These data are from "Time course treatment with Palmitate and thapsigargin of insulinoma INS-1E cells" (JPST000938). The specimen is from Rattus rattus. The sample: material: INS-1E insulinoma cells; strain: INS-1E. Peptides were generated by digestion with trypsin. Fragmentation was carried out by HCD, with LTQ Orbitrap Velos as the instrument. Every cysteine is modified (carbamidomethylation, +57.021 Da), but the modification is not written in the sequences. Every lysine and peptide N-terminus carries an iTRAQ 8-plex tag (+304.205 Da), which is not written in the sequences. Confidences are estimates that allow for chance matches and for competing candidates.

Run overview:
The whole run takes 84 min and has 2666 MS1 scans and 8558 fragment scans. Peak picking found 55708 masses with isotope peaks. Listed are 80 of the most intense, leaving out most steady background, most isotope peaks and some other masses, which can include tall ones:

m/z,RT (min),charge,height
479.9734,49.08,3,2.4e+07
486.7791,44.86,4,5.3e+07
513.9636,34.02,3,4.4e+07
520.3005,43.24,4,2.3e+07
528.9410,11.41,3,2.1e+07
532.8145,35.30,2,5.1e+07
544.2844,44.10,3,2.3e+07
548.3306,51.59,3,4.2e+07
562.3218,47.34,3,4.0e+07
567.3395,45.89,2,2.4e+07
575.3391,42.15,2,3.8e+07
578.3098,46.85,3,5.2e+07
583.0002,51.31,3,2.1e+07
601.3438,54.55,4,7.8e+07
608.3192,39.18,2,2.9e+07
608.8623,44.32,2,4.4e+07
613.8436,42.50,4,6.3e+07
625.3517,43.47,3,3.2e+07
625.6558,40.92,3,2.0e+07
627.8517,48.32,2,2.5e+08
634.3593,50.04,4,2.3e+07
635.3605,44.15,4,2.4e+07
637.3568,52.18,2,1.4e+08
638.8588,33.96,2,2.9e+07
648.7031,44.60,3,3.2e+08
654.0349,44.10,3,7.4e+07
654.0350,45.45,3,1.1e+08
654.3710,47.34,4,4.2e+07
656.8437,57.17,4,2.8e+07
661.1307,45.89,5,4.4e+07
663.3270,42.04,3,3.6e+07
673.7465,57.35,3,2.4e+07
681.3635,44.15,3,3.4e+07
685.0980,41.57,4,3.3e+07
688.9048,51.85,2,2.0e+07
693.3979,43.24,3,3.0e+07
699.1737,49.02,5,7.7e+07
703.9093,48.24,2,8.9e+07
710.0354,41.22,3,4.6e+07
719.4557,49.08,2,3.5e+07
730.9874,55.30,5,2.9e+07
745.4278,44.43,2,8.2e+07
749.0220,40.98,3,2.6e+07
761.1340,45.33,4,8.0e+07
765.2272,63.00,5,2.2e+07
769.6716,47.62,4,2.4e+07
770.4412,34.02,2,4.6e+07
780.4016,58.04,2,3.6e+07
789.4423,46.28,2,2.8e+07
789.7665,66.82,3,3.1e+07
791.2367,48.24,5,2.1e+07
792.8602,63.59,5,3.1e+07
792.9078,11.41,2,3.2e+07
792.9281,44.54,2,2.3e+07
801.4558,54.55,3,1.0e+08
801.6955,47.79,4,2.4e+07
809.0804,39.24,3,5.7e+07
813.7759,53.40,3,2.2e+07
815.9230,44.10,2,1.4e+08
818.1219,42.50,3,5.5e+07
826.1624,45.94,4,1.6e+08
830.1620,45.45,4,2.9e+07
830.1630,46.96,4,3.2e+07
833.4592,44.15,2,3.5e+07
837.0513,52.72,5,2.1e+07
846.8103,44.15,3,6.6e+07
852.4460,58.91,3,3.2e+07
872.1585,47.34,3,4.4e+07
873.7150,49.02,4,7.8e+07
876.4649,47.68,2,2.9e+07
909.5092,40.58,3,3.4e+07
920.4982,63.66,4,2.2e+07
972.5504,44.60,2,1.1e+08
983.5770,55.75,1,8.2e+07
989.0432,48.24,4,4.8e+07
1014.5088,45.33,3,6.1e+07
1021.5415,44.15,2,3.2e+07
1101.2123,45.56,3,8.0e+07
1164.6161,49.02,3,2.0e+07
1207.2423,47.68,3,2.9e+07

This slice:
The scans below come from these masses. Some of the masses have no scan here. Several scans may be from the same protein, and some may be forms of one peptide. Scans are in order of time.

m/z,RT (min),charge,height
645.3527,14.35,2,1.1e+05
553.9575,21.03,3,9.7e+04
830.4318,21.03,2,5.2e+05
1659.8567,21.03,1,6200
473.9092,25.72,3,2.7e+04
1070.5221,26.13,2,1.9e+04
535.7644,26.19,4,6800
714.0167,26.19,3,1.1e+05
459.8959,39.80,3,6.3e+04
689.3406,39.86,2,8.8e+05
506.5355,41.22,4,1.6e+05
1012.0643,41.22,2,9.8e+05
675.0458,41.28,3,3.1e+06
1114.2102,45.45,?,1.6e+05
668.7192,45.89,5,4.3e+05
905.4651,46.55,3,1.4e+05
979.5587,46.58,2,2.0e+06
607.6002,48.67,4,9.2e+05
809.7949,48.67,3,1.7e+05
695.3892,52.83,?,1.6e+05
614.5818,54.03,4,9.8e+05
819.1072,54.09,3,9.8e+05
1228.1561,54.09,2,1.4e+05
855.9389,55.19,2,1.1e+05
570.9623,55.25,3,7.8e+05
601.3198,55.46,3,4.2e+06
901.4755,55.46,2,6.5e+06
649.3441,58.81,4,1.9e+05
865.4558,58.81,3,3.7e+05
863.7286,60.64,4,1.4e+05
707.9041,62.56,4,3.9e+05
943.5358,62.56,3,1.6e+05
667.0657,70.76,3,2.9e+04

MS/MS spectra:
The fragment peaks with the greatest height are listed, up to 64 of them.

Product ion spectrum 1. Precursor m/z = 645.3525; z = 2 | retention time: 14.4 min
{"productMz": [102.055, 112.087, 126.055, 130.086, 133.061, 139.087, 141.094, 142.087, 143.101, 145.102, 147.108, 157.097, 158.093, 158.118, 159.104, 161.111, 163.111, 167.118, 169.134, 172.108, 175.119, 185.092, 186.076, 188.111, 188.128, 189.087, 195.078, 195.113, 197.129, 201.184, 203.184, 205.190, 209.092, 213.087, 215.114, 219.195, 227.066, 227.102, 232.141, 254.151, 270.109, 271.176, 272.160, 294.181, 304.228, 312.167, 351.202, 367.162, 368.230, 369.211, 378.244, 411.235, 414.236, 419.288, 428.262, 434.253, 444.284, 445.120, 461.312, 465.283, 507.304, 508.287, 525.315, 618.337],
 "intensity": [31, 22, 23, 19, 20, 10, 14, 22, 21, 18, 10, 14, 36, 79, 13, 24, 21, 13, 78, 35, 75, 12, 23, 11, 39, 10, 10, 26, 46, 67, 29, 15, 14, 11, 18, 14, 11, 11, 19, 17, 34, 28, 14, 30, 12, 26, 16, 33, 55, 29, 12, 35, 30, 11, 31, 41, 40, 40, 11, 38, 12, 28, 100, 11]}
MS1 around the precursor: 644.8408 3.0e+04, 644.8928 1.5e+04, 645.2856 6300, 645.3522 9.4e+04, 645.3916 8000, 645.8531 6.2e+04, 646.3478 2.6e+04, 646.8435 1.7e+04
Fragment matches: [(175.119, "y1"), (232.141, "y2"), (428.262, "y4"), (525.315, "y5"), (434.253, "b1"), (158.093, "y1-NH3"), (215.114, "y2-NH3"), (411.235, "y4-NH3"), (508.287, "y5-NH3"), (618.337, "b3-H2O"), (507.304, "a2"), (254.151, "int(PVG)"), (294.181, "int(PPV)"), (351.202, "int(PPVG)"), (102.055, "imm E"), (112.087, "imm R-NH3")]
Assignment: ETTEPPVGR [99%]

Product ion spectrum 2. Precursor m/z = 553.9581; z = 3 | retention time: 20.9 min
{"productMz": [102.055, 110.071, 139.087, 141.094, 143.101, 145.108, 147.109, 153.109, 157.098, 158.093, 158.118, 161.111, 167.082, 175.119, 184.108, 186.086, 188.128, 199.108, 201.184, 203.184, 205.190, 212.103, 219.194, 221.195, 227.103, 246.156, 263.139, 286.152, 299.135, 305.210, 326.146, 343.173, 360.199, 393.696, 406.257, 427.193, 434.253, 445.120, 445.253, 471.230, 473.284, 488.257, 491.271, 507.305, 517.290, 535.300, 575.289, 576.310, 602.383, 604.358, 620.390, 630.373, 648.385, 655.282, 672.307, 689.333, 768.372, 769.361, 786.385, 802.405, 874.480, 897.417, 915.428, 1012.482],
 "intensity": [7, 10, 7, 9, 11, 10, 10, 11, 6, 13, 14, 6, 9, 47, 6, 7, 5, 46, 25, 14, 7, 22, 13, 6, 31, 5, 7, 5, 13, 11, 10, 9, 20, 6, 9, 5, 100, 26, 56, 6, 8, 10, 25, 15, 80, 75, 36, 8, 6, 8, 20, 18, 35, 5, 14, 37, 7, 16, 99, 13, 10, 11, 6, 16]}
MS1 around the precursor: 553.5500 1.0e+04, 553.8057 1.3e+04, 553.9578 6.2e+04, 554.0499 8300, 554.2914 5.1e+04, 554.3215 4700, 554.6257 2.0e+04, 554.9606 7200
Fragment matches: [(175.119, "y1"), (360.199, "y3"), (488.257, "y4"), (575.289, "y5"), (689.333, "y6"), (786.385, "y7"), (393.696, "y7 2+"), (915.428, "y8"), (1012.482, "y9"), (434.253, "b1"), (535.300, "b2"), (648.385, "b3"), (874.480, "b5"), (158.093, "y1-NH3"), (286.152, "y2-NH3"), (343.173, "y3-NH3"), (471.230, "y4-NH3"), (672.307, "y6-NH3"), (768.372, "y7-H2O"), (769.361, "y7-NH3"), (897.417, "y8-H2O"), (517.290, "b2-H2O"), (630.373, "b3-H2O"), (406.257, "a1"), (507.305, "a2"), (620.390, "a3"), (184.108, "int(PN-CO)"), (186.086, "int(QG)"), (199.108, "int(PE-CO)"), (212.103, "int(PN)"), (227.103, "int(PE)"), (299.135, "int(PNS)"), (427.193, "int(PNSQ)"), (102.055, "imm E"), (305.210, "cleaved tag")]
Assignment: ETLPEPNSQGQR [99%]

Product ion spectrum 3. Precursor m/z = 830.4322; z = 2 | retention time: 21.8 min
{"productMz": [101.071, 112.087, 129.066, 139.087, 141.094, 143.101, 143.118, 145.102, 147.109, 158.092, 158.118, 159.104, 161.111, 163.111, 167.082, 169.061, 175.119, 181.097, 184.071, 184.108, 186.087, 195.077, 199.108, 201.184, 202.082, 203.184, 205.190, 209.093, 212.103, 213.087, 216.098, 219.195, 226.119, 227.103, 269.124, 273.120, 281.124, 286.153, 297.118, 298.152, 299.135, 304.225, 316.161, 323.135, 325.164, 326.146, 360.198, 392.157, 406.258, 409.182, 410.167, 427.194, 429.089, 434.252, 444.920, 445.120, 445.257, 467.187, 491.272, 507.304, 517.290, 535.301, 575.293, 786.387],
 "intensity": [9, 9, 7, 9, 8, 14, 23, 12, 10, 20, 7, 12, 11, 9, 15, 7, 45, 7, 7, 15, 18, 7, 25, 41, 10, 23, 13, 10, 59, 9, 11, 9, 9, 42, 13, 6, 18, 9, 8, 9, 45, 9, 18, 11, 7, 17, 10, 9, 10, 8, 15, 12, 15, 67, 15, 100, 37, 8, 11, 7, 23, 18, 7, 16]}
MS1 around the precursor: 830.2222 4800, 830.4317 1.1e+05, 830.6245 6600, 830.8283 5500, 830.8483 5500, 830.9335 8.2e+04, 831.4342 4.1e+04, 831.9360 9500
The same neutral mass as scan 2, in a different charge state. Recurring here: that scan's b1, b2, y1, y3, y5 and y7.
Fragment matches: [(175.119, "y1"), (360.198, "y3"), (575.293, "y5"), (786.387, "y7"), (434.252, "b1"), (535.301, "b2"), (158.092, "y1-NH3"), (286.153, "y2-NH3"), (517.290, "b2-H2O"), (406.258, "a1"), (507.304, "a2"), (273.120, "int(SQG)"), (281.124, "int(PNS-H2O)"), (299.135, "int(PNS)"), (427.194, "int(PNSQ)"), (101.071, "imm Q"), (112.087, "imm R-NH3")]
Assignment: ETLPEPNSQGQR [99%]

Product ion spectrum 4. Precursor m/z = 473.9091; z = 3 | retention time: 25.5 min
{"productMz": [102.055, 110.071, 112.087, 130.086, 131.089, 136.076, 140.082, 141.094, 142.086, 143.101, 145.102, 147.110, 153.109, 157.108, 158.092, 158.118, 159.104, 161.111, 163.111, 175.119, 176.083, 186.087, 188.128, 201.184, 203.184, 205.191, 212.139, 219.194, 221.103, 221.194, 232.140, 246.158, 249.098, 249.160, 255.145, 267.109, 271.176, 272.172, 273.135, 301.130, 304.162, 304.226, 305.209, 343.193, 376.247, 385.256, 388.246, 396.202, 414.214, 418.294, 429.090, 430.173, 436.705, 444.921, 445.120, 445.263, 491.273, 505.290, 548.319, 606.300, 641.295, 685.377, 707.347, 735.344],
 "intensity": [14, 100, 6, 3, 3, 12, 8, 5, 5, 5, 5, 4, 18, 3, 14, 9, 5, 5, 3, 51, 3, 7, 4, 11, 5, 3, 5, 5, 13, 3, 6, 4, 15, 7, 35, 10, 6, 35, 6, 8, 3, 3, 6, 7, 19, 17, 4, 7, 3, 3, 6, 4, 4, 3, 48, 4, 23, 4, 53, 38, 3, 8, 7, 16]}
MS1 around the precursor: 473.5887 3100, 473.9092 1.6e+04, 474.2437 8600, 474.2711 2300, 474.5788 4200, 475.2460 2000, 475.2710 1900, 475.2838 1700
Fragment matches: [(175.119, "y1"), (272.172, "y2"), (385.256, "y3"), (548.319, "y4"), (685.377, "y5"), (343.193, "y5 2+"), (376.247, "b1"), (491.273, "b2"), (606.300, "b3"), (735.344, "b4"), (436.705, "b5 2+"), (157.108, "y1-H2O"), (158.092, "y1-NH3"), (255.145, "y2-NH3"), (707.347, "a4"), (249.098, "int(EH-H2O)"), (267.109, "int(EH)"), (273.135, "int(HY-CO)"), (301.130, "int(HY)"), (414.214, "int(HYI)"), (430.173, "int(EHY)"), (102.055, "imm E"), (110.071, "imm H"), (112.087, "imm R-NH3"), (136.076, "imm Y"), (305.209, "cleaved tag")]
Assignment: ADDEHYIPR [99%]

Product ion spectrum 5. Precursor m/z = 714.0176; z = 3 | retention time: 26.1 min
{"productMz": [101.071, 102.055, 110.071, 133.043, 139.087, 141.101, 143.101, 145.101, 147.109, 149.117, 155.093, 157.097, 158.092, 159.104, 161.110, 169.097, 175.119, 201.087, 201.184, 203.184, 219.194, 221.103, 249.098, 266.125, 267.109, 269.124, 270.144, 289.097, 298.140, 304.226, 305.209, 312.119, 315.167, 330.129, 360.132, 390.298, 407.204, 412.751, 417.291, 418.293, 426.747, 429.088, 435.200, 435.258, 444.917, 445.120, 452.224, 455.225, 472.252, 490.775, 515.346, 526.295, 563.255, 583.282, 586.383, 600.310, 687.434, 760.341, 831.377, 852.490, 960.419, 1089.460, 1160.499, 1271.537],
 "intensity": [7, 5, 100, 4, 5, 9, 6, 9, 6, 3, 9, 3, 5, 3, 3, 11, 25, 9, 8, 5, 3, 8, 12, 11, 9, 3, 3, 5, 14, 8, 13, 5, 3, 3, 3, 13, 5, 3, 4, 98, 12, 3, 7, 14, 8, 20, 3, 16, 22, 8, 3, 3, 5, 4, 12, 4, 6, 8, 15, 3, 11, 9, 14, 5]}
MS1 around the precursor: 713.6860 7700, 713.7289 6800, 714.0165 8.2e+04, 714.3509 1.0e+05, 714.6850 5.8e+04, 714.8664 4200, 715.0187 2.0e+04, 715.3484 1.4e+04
Fragment matches: [(175.119, "y1"), (472.252, "y4"), (600.310, "y5"), (760.341, "y6"), (831.377, "y7"), (960.419, "y8"), (1089.460, "y9"), (1160.499, "y10"), (418.293, "b1"), (515.346, "b2"), (586.383, "b3"), (852.490, "b5"), (426.747, "b5 2+"), (490.775, "b6 2+"), (526.295, "b7 2+"), (158.092, "y1-NH3"), (455.225, "y4-NH3"), (583.282, "y5-NH3"), (1271.537, "y11-NH3"), (390.298, "a1"), (141.101, "int(PA-CO)"), (169.097, "int(PA)"), (201.087, "int(AE)"), (249.098, "int(EH-H2O)"), (266.125, "int(HQ)"), (267.109, "int(EH)"), (289.097, "int(CQ)"), (298.140, "int(PAE)"), (312.119, "int(AEE-H2O)"), (330.129, "int(AEE)"), (360.132, "int(ACQ)"), (435.200, "int(PAEH)"), (563.255, "int(PAEHQ)"), (101.071, "imm Q"), (102.055, "imm E"), (110.071, "imm H"), (133.043, "imm C(cam)"), (305.209, "cleaved tag")]
Assignment: LPAEHQAEEACQPAER [99%]

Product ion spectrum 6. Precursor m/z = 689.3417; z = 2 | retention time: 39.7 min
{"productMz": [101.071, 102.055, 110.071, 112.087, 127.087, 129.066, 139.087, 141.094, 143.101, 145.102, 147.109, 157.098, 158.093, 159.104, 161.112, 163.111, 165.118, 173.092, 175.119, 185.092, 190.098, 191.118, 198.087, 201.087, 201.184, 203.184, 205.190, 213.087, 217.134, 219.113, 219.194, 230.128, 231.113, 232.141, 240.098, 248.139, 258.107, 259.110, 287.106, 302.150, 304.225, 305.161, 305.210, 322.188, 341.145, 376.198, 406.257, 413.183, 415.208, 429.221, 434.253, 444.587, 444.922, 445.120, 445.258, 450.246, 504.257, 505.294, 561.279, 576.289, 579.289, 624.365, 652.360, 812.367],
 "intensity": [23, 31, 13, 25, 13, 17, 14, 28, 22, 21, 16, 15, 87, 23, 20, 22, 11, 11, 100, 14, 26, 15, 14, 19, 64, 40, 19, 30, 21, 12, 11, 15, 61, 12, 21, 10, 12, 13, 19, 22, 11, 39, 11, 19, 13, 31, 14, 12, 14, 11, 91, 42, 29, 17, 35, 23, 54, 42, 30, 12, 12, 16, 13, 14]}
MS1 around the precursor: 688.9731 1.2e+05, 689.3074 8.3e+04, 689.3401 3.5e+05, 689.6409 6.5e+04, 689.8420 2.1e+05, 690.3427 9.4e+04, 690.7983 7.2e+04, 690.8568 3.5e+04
Fragment matches: [(175.119, "y1"), (322.188, "y2"), (450.246, "y3"), (579.289, "y4"), (434.253, "b1"), (505.294, "b2"), (652.360, "b3"), (158.093, "y1-NH3"), (305.161, "y2-NH3"), (561.279, "y4-H2O"), (406.257, "a1"), (624.365, "a3"), (101.071, "imm Q"), (102.055, "imm E"), (112.087, "imm R-NH3"), (305.210, "cleaved tag")]
Assignment: EAFM(ox)EQFR [99%]

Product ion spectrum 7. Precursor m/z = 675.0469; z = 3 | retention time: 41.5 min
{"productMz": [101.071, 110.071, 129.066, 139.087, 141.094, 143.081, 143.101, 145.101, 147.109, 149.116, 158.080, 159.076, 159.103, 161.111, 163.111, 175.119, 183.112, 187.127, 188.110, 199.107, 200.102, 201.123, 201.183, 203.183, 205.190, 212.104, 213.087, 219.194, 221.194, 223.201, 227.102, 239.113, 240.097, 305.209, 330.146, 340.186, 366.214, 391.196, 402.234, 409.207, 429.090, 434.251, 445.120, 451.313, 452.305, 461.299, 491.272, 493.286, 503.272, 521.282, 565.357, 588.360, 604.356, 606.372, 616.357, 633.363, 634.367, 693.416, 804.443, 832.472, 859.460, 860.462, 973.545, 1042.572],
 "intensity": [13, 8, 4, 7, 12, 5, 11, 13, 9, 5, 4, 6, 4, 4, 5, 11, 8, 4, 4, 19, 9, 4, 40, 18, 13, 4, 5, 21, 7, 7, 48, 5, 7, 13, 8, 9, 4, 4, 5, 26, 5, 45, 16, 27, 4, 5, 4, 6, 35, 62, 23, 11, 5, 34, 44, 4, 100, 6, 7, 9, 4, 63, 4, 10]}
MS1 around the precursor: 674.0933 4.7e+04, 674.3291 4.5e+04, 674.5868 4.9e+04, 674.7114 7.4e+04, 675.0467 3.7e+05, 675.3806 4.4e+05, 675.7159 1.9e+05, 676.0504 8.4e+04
Fragment matches: [(451.313, "y1"), (565.357, "y2"), (693.416, "y3"), (434.251, "b1"), (521.282, "b2"), (634.367, "b3"), (860.462, "b5"), (973.545, "b6"), (804.443, "y4-NH3"), (503.272, "b2-H2O"), (616.357, "b3-H2O"), (1042.572, "b7-H2O"), (493.286, "a2"), (606.372, "a3"), (832.472, "a5"), (143.081, "int(AA)"), (159.076, "int(SA)"), (183.112, "int(SL-H2O)"), (199.107, "int(PE-CO)"), (200.102, "int(AQ)"), (201.123, "int(SL)"), (227.102, "int(PE)"), (340.186, "int(LPE)"), (101.071, "imm Q"), (305.209, "cleaved tag")]
Assignment: ESLPELSAAQQNK [99%]

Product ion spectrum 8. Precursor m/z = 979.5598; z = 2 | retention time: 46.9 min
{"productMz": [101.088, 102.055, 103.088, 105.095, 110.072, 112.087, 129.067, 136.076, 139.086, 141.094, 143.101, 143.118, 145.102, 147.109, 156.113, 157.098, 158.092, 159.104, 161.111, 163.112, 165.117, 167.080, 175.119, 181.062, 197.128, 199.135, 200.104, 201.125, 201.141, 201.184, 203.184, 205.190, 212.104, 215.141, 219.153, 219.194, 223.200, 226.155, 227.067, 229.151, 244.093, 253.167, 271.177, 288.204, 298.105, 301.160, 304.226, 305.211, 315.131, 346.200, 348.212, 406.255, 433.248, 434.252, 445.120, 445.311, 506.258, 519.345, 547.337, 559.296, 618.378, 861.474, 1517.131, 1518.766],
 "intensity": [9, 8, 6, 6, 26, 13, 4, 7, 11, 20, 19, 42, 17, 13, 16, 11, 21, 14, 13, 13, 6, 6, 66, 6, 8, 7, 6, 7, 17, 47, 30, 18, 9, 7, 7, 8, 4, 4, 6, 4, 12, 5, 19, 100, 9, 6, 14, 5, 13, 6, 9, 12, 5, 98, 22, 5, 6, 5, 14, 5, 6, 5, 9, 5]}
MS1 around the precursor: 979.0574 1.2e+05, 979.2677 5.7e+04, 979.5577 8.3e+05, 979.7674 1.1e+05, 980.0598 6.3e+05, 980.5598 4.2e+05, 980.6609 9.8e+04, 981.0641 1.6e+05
Fragment matches: nothing assigned
Assignment: none found

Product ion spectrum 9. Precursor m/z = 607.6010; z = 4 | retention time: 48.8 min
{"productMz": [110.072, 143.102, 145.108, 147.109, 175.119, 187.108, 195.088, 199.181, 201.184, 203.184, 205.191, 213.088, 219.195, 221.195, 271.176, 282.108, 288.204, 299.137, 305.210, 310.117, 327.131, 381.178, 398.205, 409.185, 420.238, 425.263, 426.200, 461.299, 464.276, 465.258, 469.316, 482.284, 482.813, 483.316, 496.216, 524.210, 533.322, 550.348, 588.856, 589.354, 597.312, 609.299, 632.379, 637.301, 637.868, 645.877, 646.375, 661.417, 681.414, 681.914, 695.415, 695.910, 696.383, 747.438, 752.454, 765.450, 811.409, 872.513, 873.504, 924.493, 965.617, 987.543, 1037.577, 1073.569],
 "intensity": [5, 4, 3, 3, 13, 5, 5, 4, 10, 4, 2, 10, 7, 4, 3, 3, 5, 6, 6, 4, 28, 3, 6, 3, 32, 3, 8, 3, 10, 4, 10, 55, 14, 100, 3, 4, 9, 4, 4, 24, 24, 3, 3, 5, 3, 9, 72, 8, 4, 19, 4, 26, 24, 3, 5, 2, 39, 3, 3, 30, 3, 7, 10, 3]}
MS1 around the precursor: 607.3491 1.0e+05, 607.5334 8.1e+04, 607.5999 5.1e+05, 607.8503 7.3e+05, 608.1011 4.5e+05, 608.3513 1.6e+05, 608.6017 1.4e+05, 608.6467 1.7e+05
Fragment matches: [(175.119, "y1"), (288.204, "y2"), (425.263, "y3"), (482.284, "y4"), (597.312, "y5"), (696.383, "y6"), (811.409, "y7"), (924.493, "y8"), (1037.577, "y9"), (420.238, "b1"), (533.322, "b2"), (965.617, "b3"), (483.316, "b3 2+"), (589.354, "b5 2+"), (646.375, "b6 2+"), (695.910, "b7 2+"), (752.454, "b8 2+"), (271.176, "y2-NH3"), (464.276, "y4-H2O"), (465.258, "y4-NH3"), (637.868, "b6-NH3 2+"), (195.088, "int(GH)"), (213.088, "int(PD)"), (310.117, "int(N(deam)GH)"), (327.131, "int(PDN)"), (409.185, "int(VN(deam)GH)"), (426.200, "int(PDNV)"), (110.072, "imm H"), (305.210, "cleaved tag")]
Assignment: DIKPDNVLLDVN(deam)GHIR [99%]

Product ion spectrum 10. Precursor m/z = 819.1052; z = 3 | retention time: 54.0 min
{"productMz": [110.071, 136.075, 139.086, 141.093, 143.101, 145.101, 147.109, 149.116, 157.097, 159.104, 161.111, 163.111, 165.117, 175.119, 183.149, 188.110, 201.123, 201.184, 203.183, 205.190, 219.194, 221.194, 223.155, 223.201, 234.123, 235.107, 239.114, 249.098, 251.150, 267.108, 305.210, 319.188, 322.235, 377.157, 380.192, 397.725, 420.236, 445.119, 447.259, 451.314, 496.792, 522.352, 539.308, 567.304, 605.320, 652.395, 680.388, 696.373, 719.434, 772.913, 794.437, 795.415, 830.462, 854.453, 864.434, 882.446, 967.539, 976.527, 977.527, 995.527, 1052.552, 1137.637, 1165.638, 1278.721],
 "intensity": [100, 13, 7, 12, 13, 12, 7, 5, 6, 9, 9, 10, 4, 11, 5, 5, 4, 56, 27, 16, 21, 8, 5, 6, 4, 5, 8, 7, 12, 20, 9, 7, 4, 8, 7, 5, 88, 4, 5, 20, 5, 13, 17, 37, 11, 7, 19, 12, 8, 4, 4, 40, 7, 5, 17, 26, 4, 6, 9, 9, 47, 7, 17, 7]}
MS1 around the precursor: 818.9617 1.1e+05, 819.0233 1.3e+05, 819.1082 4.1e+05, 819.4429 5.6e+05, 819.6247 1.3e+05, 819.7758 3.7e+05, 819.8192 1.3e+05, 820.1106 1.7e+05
Fragment matches: [(451.314, "y1"), (522.352, "y2"), (420.236, "b1"), (567.304, "b2"), (680.388, "b3"), (795.415, "b4"), (882.446, "b5"), (995.527, "b6"), (1052.552, "b7"), (1165.638, "b8"), (1278.721, "b9"), (772.913, "b11 2+"), (719.434, "y4-CH4SO"), (976.527, "y6-CH4SO"), (864.434, "b5-H2O"), (977.527, "b6-H2O"), (539.308, "a2"), (652.395, "a3"), (854.453, "a5"), (967.539, "a6"), (1137.637, "a8"), (201.123, "int(SL)"), (223.155, "int(LH-CO)"), (239.114, "int(HE-CO)"), (249.098, "int(HE-H2O)"), (251.150, "int(LH)"), (267.108, "int(HE)"), (380.192, "int(LHE)"), (110.071, "imm H"), (305.210, "cleaved tag")]
Assignment: DFIDSLGLLHEQNM(ox)AK [99%]

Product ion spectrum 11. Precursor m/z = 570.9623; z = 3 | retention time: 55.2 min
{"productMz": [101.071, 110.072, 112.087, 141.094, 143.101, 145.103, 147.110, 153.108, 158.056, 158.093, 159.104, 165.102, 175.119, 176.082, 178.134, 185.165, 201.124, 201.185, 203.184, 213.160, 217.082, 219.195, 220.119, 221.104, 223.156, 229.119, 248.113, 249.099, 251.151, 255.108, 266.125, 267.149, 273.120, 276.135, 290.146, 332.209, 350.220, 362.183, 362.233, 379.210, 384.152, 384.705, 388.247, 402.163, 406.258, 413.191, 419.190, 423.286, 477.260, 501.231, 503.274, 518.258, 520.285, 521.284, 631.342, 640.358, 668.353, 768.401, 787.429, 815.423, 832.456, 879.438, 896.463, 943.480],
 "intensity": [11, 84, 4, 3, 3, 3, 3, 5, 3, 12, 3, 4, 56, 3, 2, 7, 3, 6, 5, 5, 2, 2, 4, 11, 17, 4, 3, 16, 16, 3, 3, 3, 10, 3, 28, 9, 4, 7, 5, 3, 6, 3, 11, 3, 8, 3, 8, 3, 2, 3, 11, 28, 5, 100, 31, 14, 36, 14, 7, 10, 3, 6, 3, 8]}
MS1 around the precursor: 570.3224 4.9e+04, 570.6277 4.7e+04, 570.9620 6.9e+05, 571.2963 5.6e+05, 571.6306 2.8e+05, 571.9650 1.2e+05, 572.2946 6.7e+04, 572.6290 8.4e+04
Fragment matches: [(175.119, "y1"), (290.146, "y2"), (419.190, "y3"), (518.258, "y4"), (631.342, "y5"), (768.401, "y6"), (384.705, "y6 2+"), (896.463, "y7"), (406.258, "b1"), (521.284, "b2"), (668.353, "b3"), (815.423, "b4"), (943.480, "b5"), (158.093, "y1-NH3"), (273.120, "y2-NH3"), (402.163, "y3-NH3"), (501.231, "y4-NH3"), (879.438, "y7-NH3"), (503.274, "b2-H2O"), (640.358, "a3"), (787.429, "a4"), (185.165, "int(LV-CO)"), (201.124, "int(VE-CO)"), (213.160, "int(LV)"), (223.156, "int(HL-CO)"), (229.119, "int(VE)"), (251.151, "int(HL)"), (266.125, "int(QH)"), (276.135, "int(FQ)"), (350.220, "int(HLV)"), (379.210, "int(QHL)"), (413.191, "int(FQH)"), (101.071, "imm Q"), (110.072, "imm H"), (112.087, "imm R-NH3")]
Assignment: TDFFQHLVEDR [99%]

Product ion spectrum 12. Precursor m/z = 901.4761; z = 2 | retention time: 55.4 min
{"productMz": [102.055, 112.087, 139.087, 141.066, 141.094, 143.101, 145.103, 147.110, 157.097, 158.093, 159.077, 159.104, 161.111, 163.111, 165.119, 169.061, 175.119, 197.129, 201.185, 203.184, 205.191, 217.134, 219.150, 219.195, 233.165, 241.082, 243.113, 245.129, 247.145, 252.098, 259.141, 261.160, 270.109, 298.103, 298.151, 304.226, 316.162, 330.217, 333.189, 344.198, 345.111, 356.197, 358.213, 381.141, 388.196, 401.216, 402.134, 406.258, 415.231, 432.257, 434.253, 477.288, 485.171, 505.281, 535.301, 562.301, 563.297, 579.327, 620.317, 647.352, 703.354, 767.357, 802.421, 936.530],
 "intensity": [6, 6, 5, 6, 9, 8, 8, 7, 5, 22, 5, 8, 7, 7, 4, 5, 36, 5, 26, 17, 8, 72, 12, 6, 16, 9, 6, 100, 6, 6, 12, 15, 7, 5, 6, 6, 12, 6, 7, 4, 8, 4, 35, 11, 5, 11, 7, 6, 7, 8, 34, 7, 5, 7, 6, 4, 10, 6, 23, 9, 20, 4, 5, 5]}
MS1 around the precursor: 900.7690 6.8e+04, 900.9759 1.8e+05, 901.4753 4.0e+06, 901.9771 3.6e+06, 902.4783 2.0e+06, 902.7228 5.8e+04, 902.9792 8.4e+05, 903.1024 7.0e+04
Fragment matches: [(175.119, "y1"), (333.189, "y3"), (432.257, "y4"), (579.327, "y5"), (936.530, "y8"), (434.253, "b1"), (563.297, "b2"), (620.317, "b3"), (767.357, "b4"), (158.093, "y1-NH3"), (259.141, "y2-NH3"), (316.162, "y3-NH3"), (415.231, "y4-NH3"), (562.301, "y5-NH3"), (703.354, "b4-CH4SO"), (802.421, "b5-CH4SO"), (406.258, "a1"), (535.301, "a2"), (344.198, "int(VPF)"), (358.213, "int(PFI)"), (505.281, "int(PFIF)"), (102.055, "imm E"), (112.087, "imm R-NH3")]
Assignment: EEGM(ox)VPFIFVGTR [99%]

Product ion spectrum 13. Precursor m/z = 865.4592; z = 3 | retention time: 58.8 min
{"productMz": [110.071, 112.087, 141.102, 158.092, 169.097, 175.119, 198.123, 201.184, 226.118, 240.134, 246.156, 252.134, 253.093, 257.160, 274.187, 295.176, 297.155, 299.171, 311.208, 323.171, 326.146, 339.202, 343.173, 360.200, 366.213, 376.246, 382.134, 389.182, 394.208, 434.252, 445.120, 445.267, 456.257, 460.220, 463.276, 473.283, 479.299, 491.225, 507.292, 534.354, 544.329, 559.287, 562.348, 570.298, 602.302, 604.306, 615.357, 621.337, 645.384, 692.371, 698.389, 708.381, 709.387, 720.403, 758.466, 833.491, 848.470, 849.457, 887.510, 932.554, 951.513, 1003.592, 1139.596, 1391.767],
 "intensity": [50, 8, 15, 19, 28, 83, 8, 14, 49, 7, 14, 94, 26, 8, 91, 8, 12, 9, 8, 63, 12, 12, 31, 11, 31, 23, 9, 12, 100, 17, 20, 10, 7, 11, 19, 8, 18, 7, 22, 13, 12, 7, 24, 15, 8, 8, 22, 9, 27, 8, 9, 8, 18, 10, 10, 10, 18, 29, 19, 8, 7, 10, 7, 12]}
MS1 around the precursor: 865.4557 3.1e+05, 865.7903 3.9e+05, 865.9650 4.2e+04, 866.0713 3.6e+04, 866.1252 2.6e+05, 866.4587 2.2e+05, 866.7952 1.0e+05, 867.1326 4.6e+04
Fragment matches: [(175.119, "y1"), (274.187, "y2"), (720.403, "y6"), (833.491, "y7"), (932.554, "y8"), (1003.592, "y9"), (1391.767, "y12"), (376.246, "b1"), (562.348, "b3"), (709.387, "b4"), (951.513, "b6"), (602.302, "b8 2+"), (158.092, "y1-NH3"), (257.160, "y2-NH3"), (445.267, "b2-H2O"), (645.384, "b4-CH4SO"), (758.466, "b5-CH4SO"), (887.510, "b6-CH4SO"), (1139.596, "b8-CH4SO"), (534.354, "a3"), (360.200, "int(VM(ox)L)"), (382.134, "int(EHD)"), (389.182, "int(PQY)"), (460.220, "int(PQYA)"), (559.287, "int(PQYAV)"), (110.071, "imm H"), (112.087, "imm R-NH3")]
Assignment: ASVM(ox)LEHDPQYAVILAFDVR [99%]

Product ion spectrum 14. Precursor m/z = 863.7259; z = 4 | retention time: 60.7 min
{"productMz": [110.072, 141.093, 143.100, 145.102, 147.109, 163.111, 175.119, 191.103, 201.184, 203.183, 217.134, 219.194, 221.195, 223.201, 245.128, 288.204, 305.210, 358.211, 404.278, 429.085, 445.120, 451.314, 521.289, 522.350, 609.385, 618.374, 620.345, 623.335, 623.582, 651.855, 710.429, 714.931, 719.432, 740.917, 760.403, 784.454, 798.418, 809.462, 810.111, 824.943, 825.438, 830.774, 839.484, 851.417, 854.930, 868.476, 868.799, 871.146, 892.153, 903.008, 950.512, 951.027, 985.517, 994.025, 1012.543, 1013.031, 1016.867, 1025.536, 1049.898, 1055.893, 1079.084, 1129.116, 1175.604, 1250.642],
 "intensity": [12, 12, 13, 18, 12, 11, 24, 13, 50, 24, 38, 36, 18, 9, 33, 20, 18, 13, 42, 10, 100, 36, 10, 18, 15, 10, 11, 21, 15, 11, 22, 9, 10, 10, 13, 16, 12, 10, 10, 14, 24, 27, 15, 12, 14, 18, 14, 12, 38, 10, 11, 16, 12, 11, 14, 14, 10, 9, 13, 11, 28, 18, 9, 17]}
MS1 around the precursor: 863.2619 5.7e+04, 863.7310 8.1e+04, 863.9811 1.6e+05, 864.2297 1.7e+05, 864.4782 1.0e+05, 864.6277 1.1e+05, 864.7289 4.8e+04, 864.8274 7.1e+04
Fragment matches: [(451.314, "y1"), (522.350, "y2"), (609.385, "y3"), (710.429, "y4"), (839.484, "y5"), (1016.867, "y23 3+"), (404.278, "b1"), (618.374, "b3"), (719.432, "b8 2+"), (950.512, "b12 2+"), (994.025, "b13 2+"), (1079.084, "b15 2+"), (825.438, "y13-H2O 2+"), (985.517, "b13-NH3 2+"), (358.211, "int(PFL)"), (305.210, "cleaved tag"), (951.027, "b12 2+ M+1")]
Assignment: VVDNTTAKEFADSLGVPFLETSAK [90%]

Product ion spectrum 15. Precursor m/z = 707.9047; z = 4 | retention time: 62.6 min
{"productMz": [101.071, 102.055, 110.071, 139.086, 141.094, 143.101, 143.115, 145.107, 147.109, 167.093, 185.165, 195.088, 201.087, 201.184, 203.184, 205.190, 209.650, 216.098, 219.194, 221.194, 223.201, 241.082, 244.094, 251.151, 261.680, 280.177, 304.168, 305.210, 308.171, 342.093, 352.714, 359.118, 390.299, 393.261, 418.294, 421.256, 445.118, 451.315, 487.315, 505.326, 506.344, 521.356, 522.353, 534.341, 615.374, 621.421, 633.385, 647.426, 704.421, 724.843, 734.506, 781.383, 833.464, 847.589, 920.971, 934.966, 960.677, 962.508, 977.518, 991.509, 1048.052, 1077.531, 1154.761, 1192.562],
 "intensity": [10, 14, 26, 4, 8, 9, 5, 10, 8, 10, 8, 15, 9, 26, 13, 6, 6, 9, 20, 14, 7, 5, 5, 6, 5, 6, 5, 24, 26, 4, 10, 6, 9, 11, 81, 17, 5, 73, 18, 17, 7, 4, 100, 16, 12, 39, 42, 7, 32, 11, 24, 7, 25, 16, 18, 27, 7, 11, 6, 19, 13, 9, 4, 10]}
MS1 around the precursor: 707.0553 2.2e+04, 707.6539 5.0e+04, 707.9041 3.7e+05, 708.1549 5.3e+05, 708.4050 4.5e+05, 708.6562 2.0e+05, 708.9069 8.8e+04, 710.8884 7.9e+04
Fragment matches: [(451.315, "y1"), (522.353, "y2"), (261.680, "y2 2+"), (621.421, "y3"), (734.506, "y4"), (847.589, "y5"), (960.677, "y6"), (1154.761, "y8"), (418.294, "b1"), (505.326, "b2"), (633.385, "b3"), (704.421, "b4"), (833.464, "b5"), (962.508, "b6"), (1077.531, "b7"), (1192.562, "b8"), (934.966, "b14 2+"), (991.509, "b15 2+"), (1048.052, "b16 2+"), (487.315, "b2-H2O"), (615.374, "b3-H2O"), (390.299, "a1"), (167.093, "int(GH-CO)"), (195.088, "int(GH)"), (201.087, "int(AE)"), (216.098, "int(SQ)"), (244.094, "int(DQ)"), (251.151, "int(HL)"), (308.171, "int(LGH)"), (359.118, "int(DDQ)"), (421.256, "int(LLGH)"), (101.071, "imm Q"), (102.055, "imm E"), (110.071, "imm H"), (305.210, "cleaved tag")]
Assignment: ISQAEEDDQQLLGHLLLVAK [99%]

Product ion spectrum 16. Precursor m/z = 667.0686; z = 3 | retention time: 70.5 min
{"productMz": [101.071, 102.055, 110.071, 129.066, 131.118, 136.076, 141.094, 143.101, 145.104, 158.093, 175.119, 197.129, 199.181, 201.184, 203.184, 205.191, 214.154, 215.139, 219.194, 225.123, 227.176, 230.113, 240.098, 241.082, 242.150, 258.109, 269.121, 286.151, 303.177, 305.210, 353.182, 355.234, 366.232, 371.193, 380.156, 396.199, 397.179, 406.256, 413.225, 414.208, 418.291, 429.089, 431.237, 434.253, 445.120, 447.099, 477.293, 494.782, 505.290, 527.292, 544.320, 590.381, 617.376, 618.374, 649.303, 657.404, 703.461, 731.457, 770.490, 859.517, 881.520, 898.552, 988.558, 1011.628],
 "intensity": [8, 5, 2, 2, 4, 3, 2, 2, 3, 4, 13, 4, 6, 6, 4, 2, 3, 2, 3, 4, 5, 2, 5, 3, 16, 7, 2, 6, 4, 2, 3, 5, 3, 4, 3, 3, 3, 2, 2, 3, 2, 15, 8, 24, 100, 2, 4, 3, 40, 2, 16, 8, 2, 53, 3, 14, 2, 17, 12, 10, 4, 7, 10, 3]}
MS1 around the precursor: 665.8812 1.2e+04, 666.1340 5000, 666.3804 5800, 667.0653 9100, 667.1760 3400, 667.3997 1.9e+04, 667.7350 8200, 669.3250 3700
Fragment matches: [(175.119, "y1"), (303.177, "y2"), (431.237, "y3"), (544.320, "y4"), (657.404, "y5"), (770.490, "y6"), (898.552, "y7"), (1011.628, "y8"), (434.253, "b1"), (505.290, "b2"), (618.374, "b3"), (731.457, "b4"), (859.517, "b5"), (988.558, "b6"), (158.093, "y1-NH3"), (286.151, "y2-NH3"), (413.225, "y3-H2O"), (414.208, "y3-NH3"), (527.292, "y4-NH3"), (881.520, "y7-NH3"), (406.256, "a1"), (477.293, "a2"), (590.381, "a3"), (703.461, "a4"), (199.181, "int(LL-CO)"), (214.154, "int(LQ-CO)"), (227.176, "int(LL)"), (230.113, "int(QE-CO)"), (240.098, "int(QE-H2O)"), (242.150, "int(LQ)"), (258.109, "int(QE)"), (353.182, "int(LQE-H2O)"), (355.234, "int(LLQ)"), (371.193, "int(LQE)"), (101.071, "imm Q"), (102.055, "imm E"), (305.210, "cleaved tag")]
Assignment: EALLQELQLIIQQR [90%]

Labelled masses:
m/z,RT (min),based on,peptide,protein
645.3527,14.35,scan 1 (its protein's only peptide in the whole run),ETTEPPVGR,Kif7 (rests on one peptide)
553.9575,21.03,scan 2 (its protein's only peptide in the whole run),ETLPEPNSQGQR,Ubl3 (rests on one peptide)
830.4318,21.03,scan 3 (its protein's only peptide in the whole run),ETLPEPNSQGQR,Ubl3 (rests on one peptide)
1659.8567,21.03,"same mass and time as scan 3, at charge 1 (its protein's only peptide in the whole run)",ETLPEPNSQGQR,Ubl3 (rests on one peptide)
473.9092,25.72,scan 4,ADDEHYIPR,Tubg1
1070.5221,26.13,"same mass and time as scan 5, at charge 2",LPAEHQAEEACQPAER,Lrba
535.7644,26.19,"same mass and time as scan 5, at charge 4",LPAEHQAEEACQPAER,Lrba
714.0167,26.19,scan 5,LPAEHQAEEACQPAER,Lrba
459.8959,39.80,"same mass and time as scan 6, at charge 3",EAFM(ox)EQFR,Tubg1
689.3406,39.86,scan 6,EAFM(ox)EQFR,Tubg1
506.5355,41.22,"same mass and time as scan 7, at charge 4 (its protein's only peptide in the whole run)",ESLPELSAAQQNK,Cops7b (rests on one peptide)
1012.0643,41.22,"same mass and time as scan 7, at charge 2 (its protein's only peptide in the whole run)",ESLPELSAAQQNK,Cops7b (rests on one peptide)
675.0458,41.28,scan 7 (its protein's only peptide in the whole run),ESLPELSAAQQNK,Cops7b (rests on one peptide)
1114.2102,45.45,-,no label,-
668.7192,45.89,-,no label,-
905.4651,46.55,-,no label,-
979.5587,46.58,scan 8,no label,-
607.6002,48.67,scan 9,DIKPDNVLLDVN(deam)GHIR,Cdc42bpb
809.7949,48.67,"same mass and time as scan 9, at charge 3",DIKPDNVLLDVN(deam)GHIR,Cdc42bpb
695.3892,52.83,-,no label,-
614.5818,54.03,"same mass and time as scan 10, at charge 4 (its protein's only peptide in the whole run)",DFIDSLGLLHEQNM(ox)AK,Eif3m (rests on one peptide)
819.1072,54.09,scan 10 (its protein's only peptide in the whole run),DFIDSLGLLHEQNM(ox)AK,Eif3m (rests on one peptide)
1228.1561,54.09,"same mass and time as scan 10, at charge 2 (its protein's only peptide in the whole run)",DFIDSLGLLHEQNM(ox)AK,Eif3m (rests on one peptide)
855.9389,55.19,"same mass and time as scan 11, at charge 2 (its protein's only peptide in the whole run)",TDFFQHLVEDR,Sec24b (rests on one peptide)
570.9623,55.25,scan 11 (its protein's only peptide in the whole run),TDFFQHLVEDR,Sec24b (rests on one peptide)
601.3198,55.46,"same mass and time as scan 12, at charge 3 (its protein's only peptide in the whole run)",EEGM(ox)VPFIFVGTR,Fxr2 (rests on one peptide)
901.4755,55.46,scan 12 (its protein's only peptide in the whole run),EEGM(ox)VPFIFVGTR,Fxr2 (rests on one peptide)
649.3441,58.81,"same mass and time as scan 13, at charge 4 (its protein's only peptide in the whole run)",ASVM(ox)LEHDPQYAVILAFDVR,Eif5b (rests on one peptide)
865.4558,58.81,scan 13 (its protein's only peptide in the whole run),ASVM(ox)LEHDPQYAVILAFDVR,Eif5b (rests on one peptide)
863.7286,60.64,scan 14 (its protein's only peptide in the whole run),VVDNTTAKEFADSLGVPFLETSAK,Rab1b (rests on one peptide)
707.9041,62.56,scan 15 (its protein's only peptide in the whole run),ISQAEEDDQQLLGHLLLVAK,Hint2 (rests on one peptide)
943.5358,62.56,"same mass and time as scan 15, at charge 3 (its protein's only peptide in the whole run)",ISQAEEDDQQLLGHLLLVAK,Hint2 (rests on one peptide)
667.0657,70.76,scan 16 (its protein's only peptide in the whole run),EALLQELQLIIQQR,Wwc3 (rests on one peptide)

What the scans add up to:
- Scans 4 and 6: 2 peptides of Tubulin gamma-1 chain (Tubg1, P83888, Rattus norvegicus). These scans cover residues 55-63 and 402-409 of its 451 residues.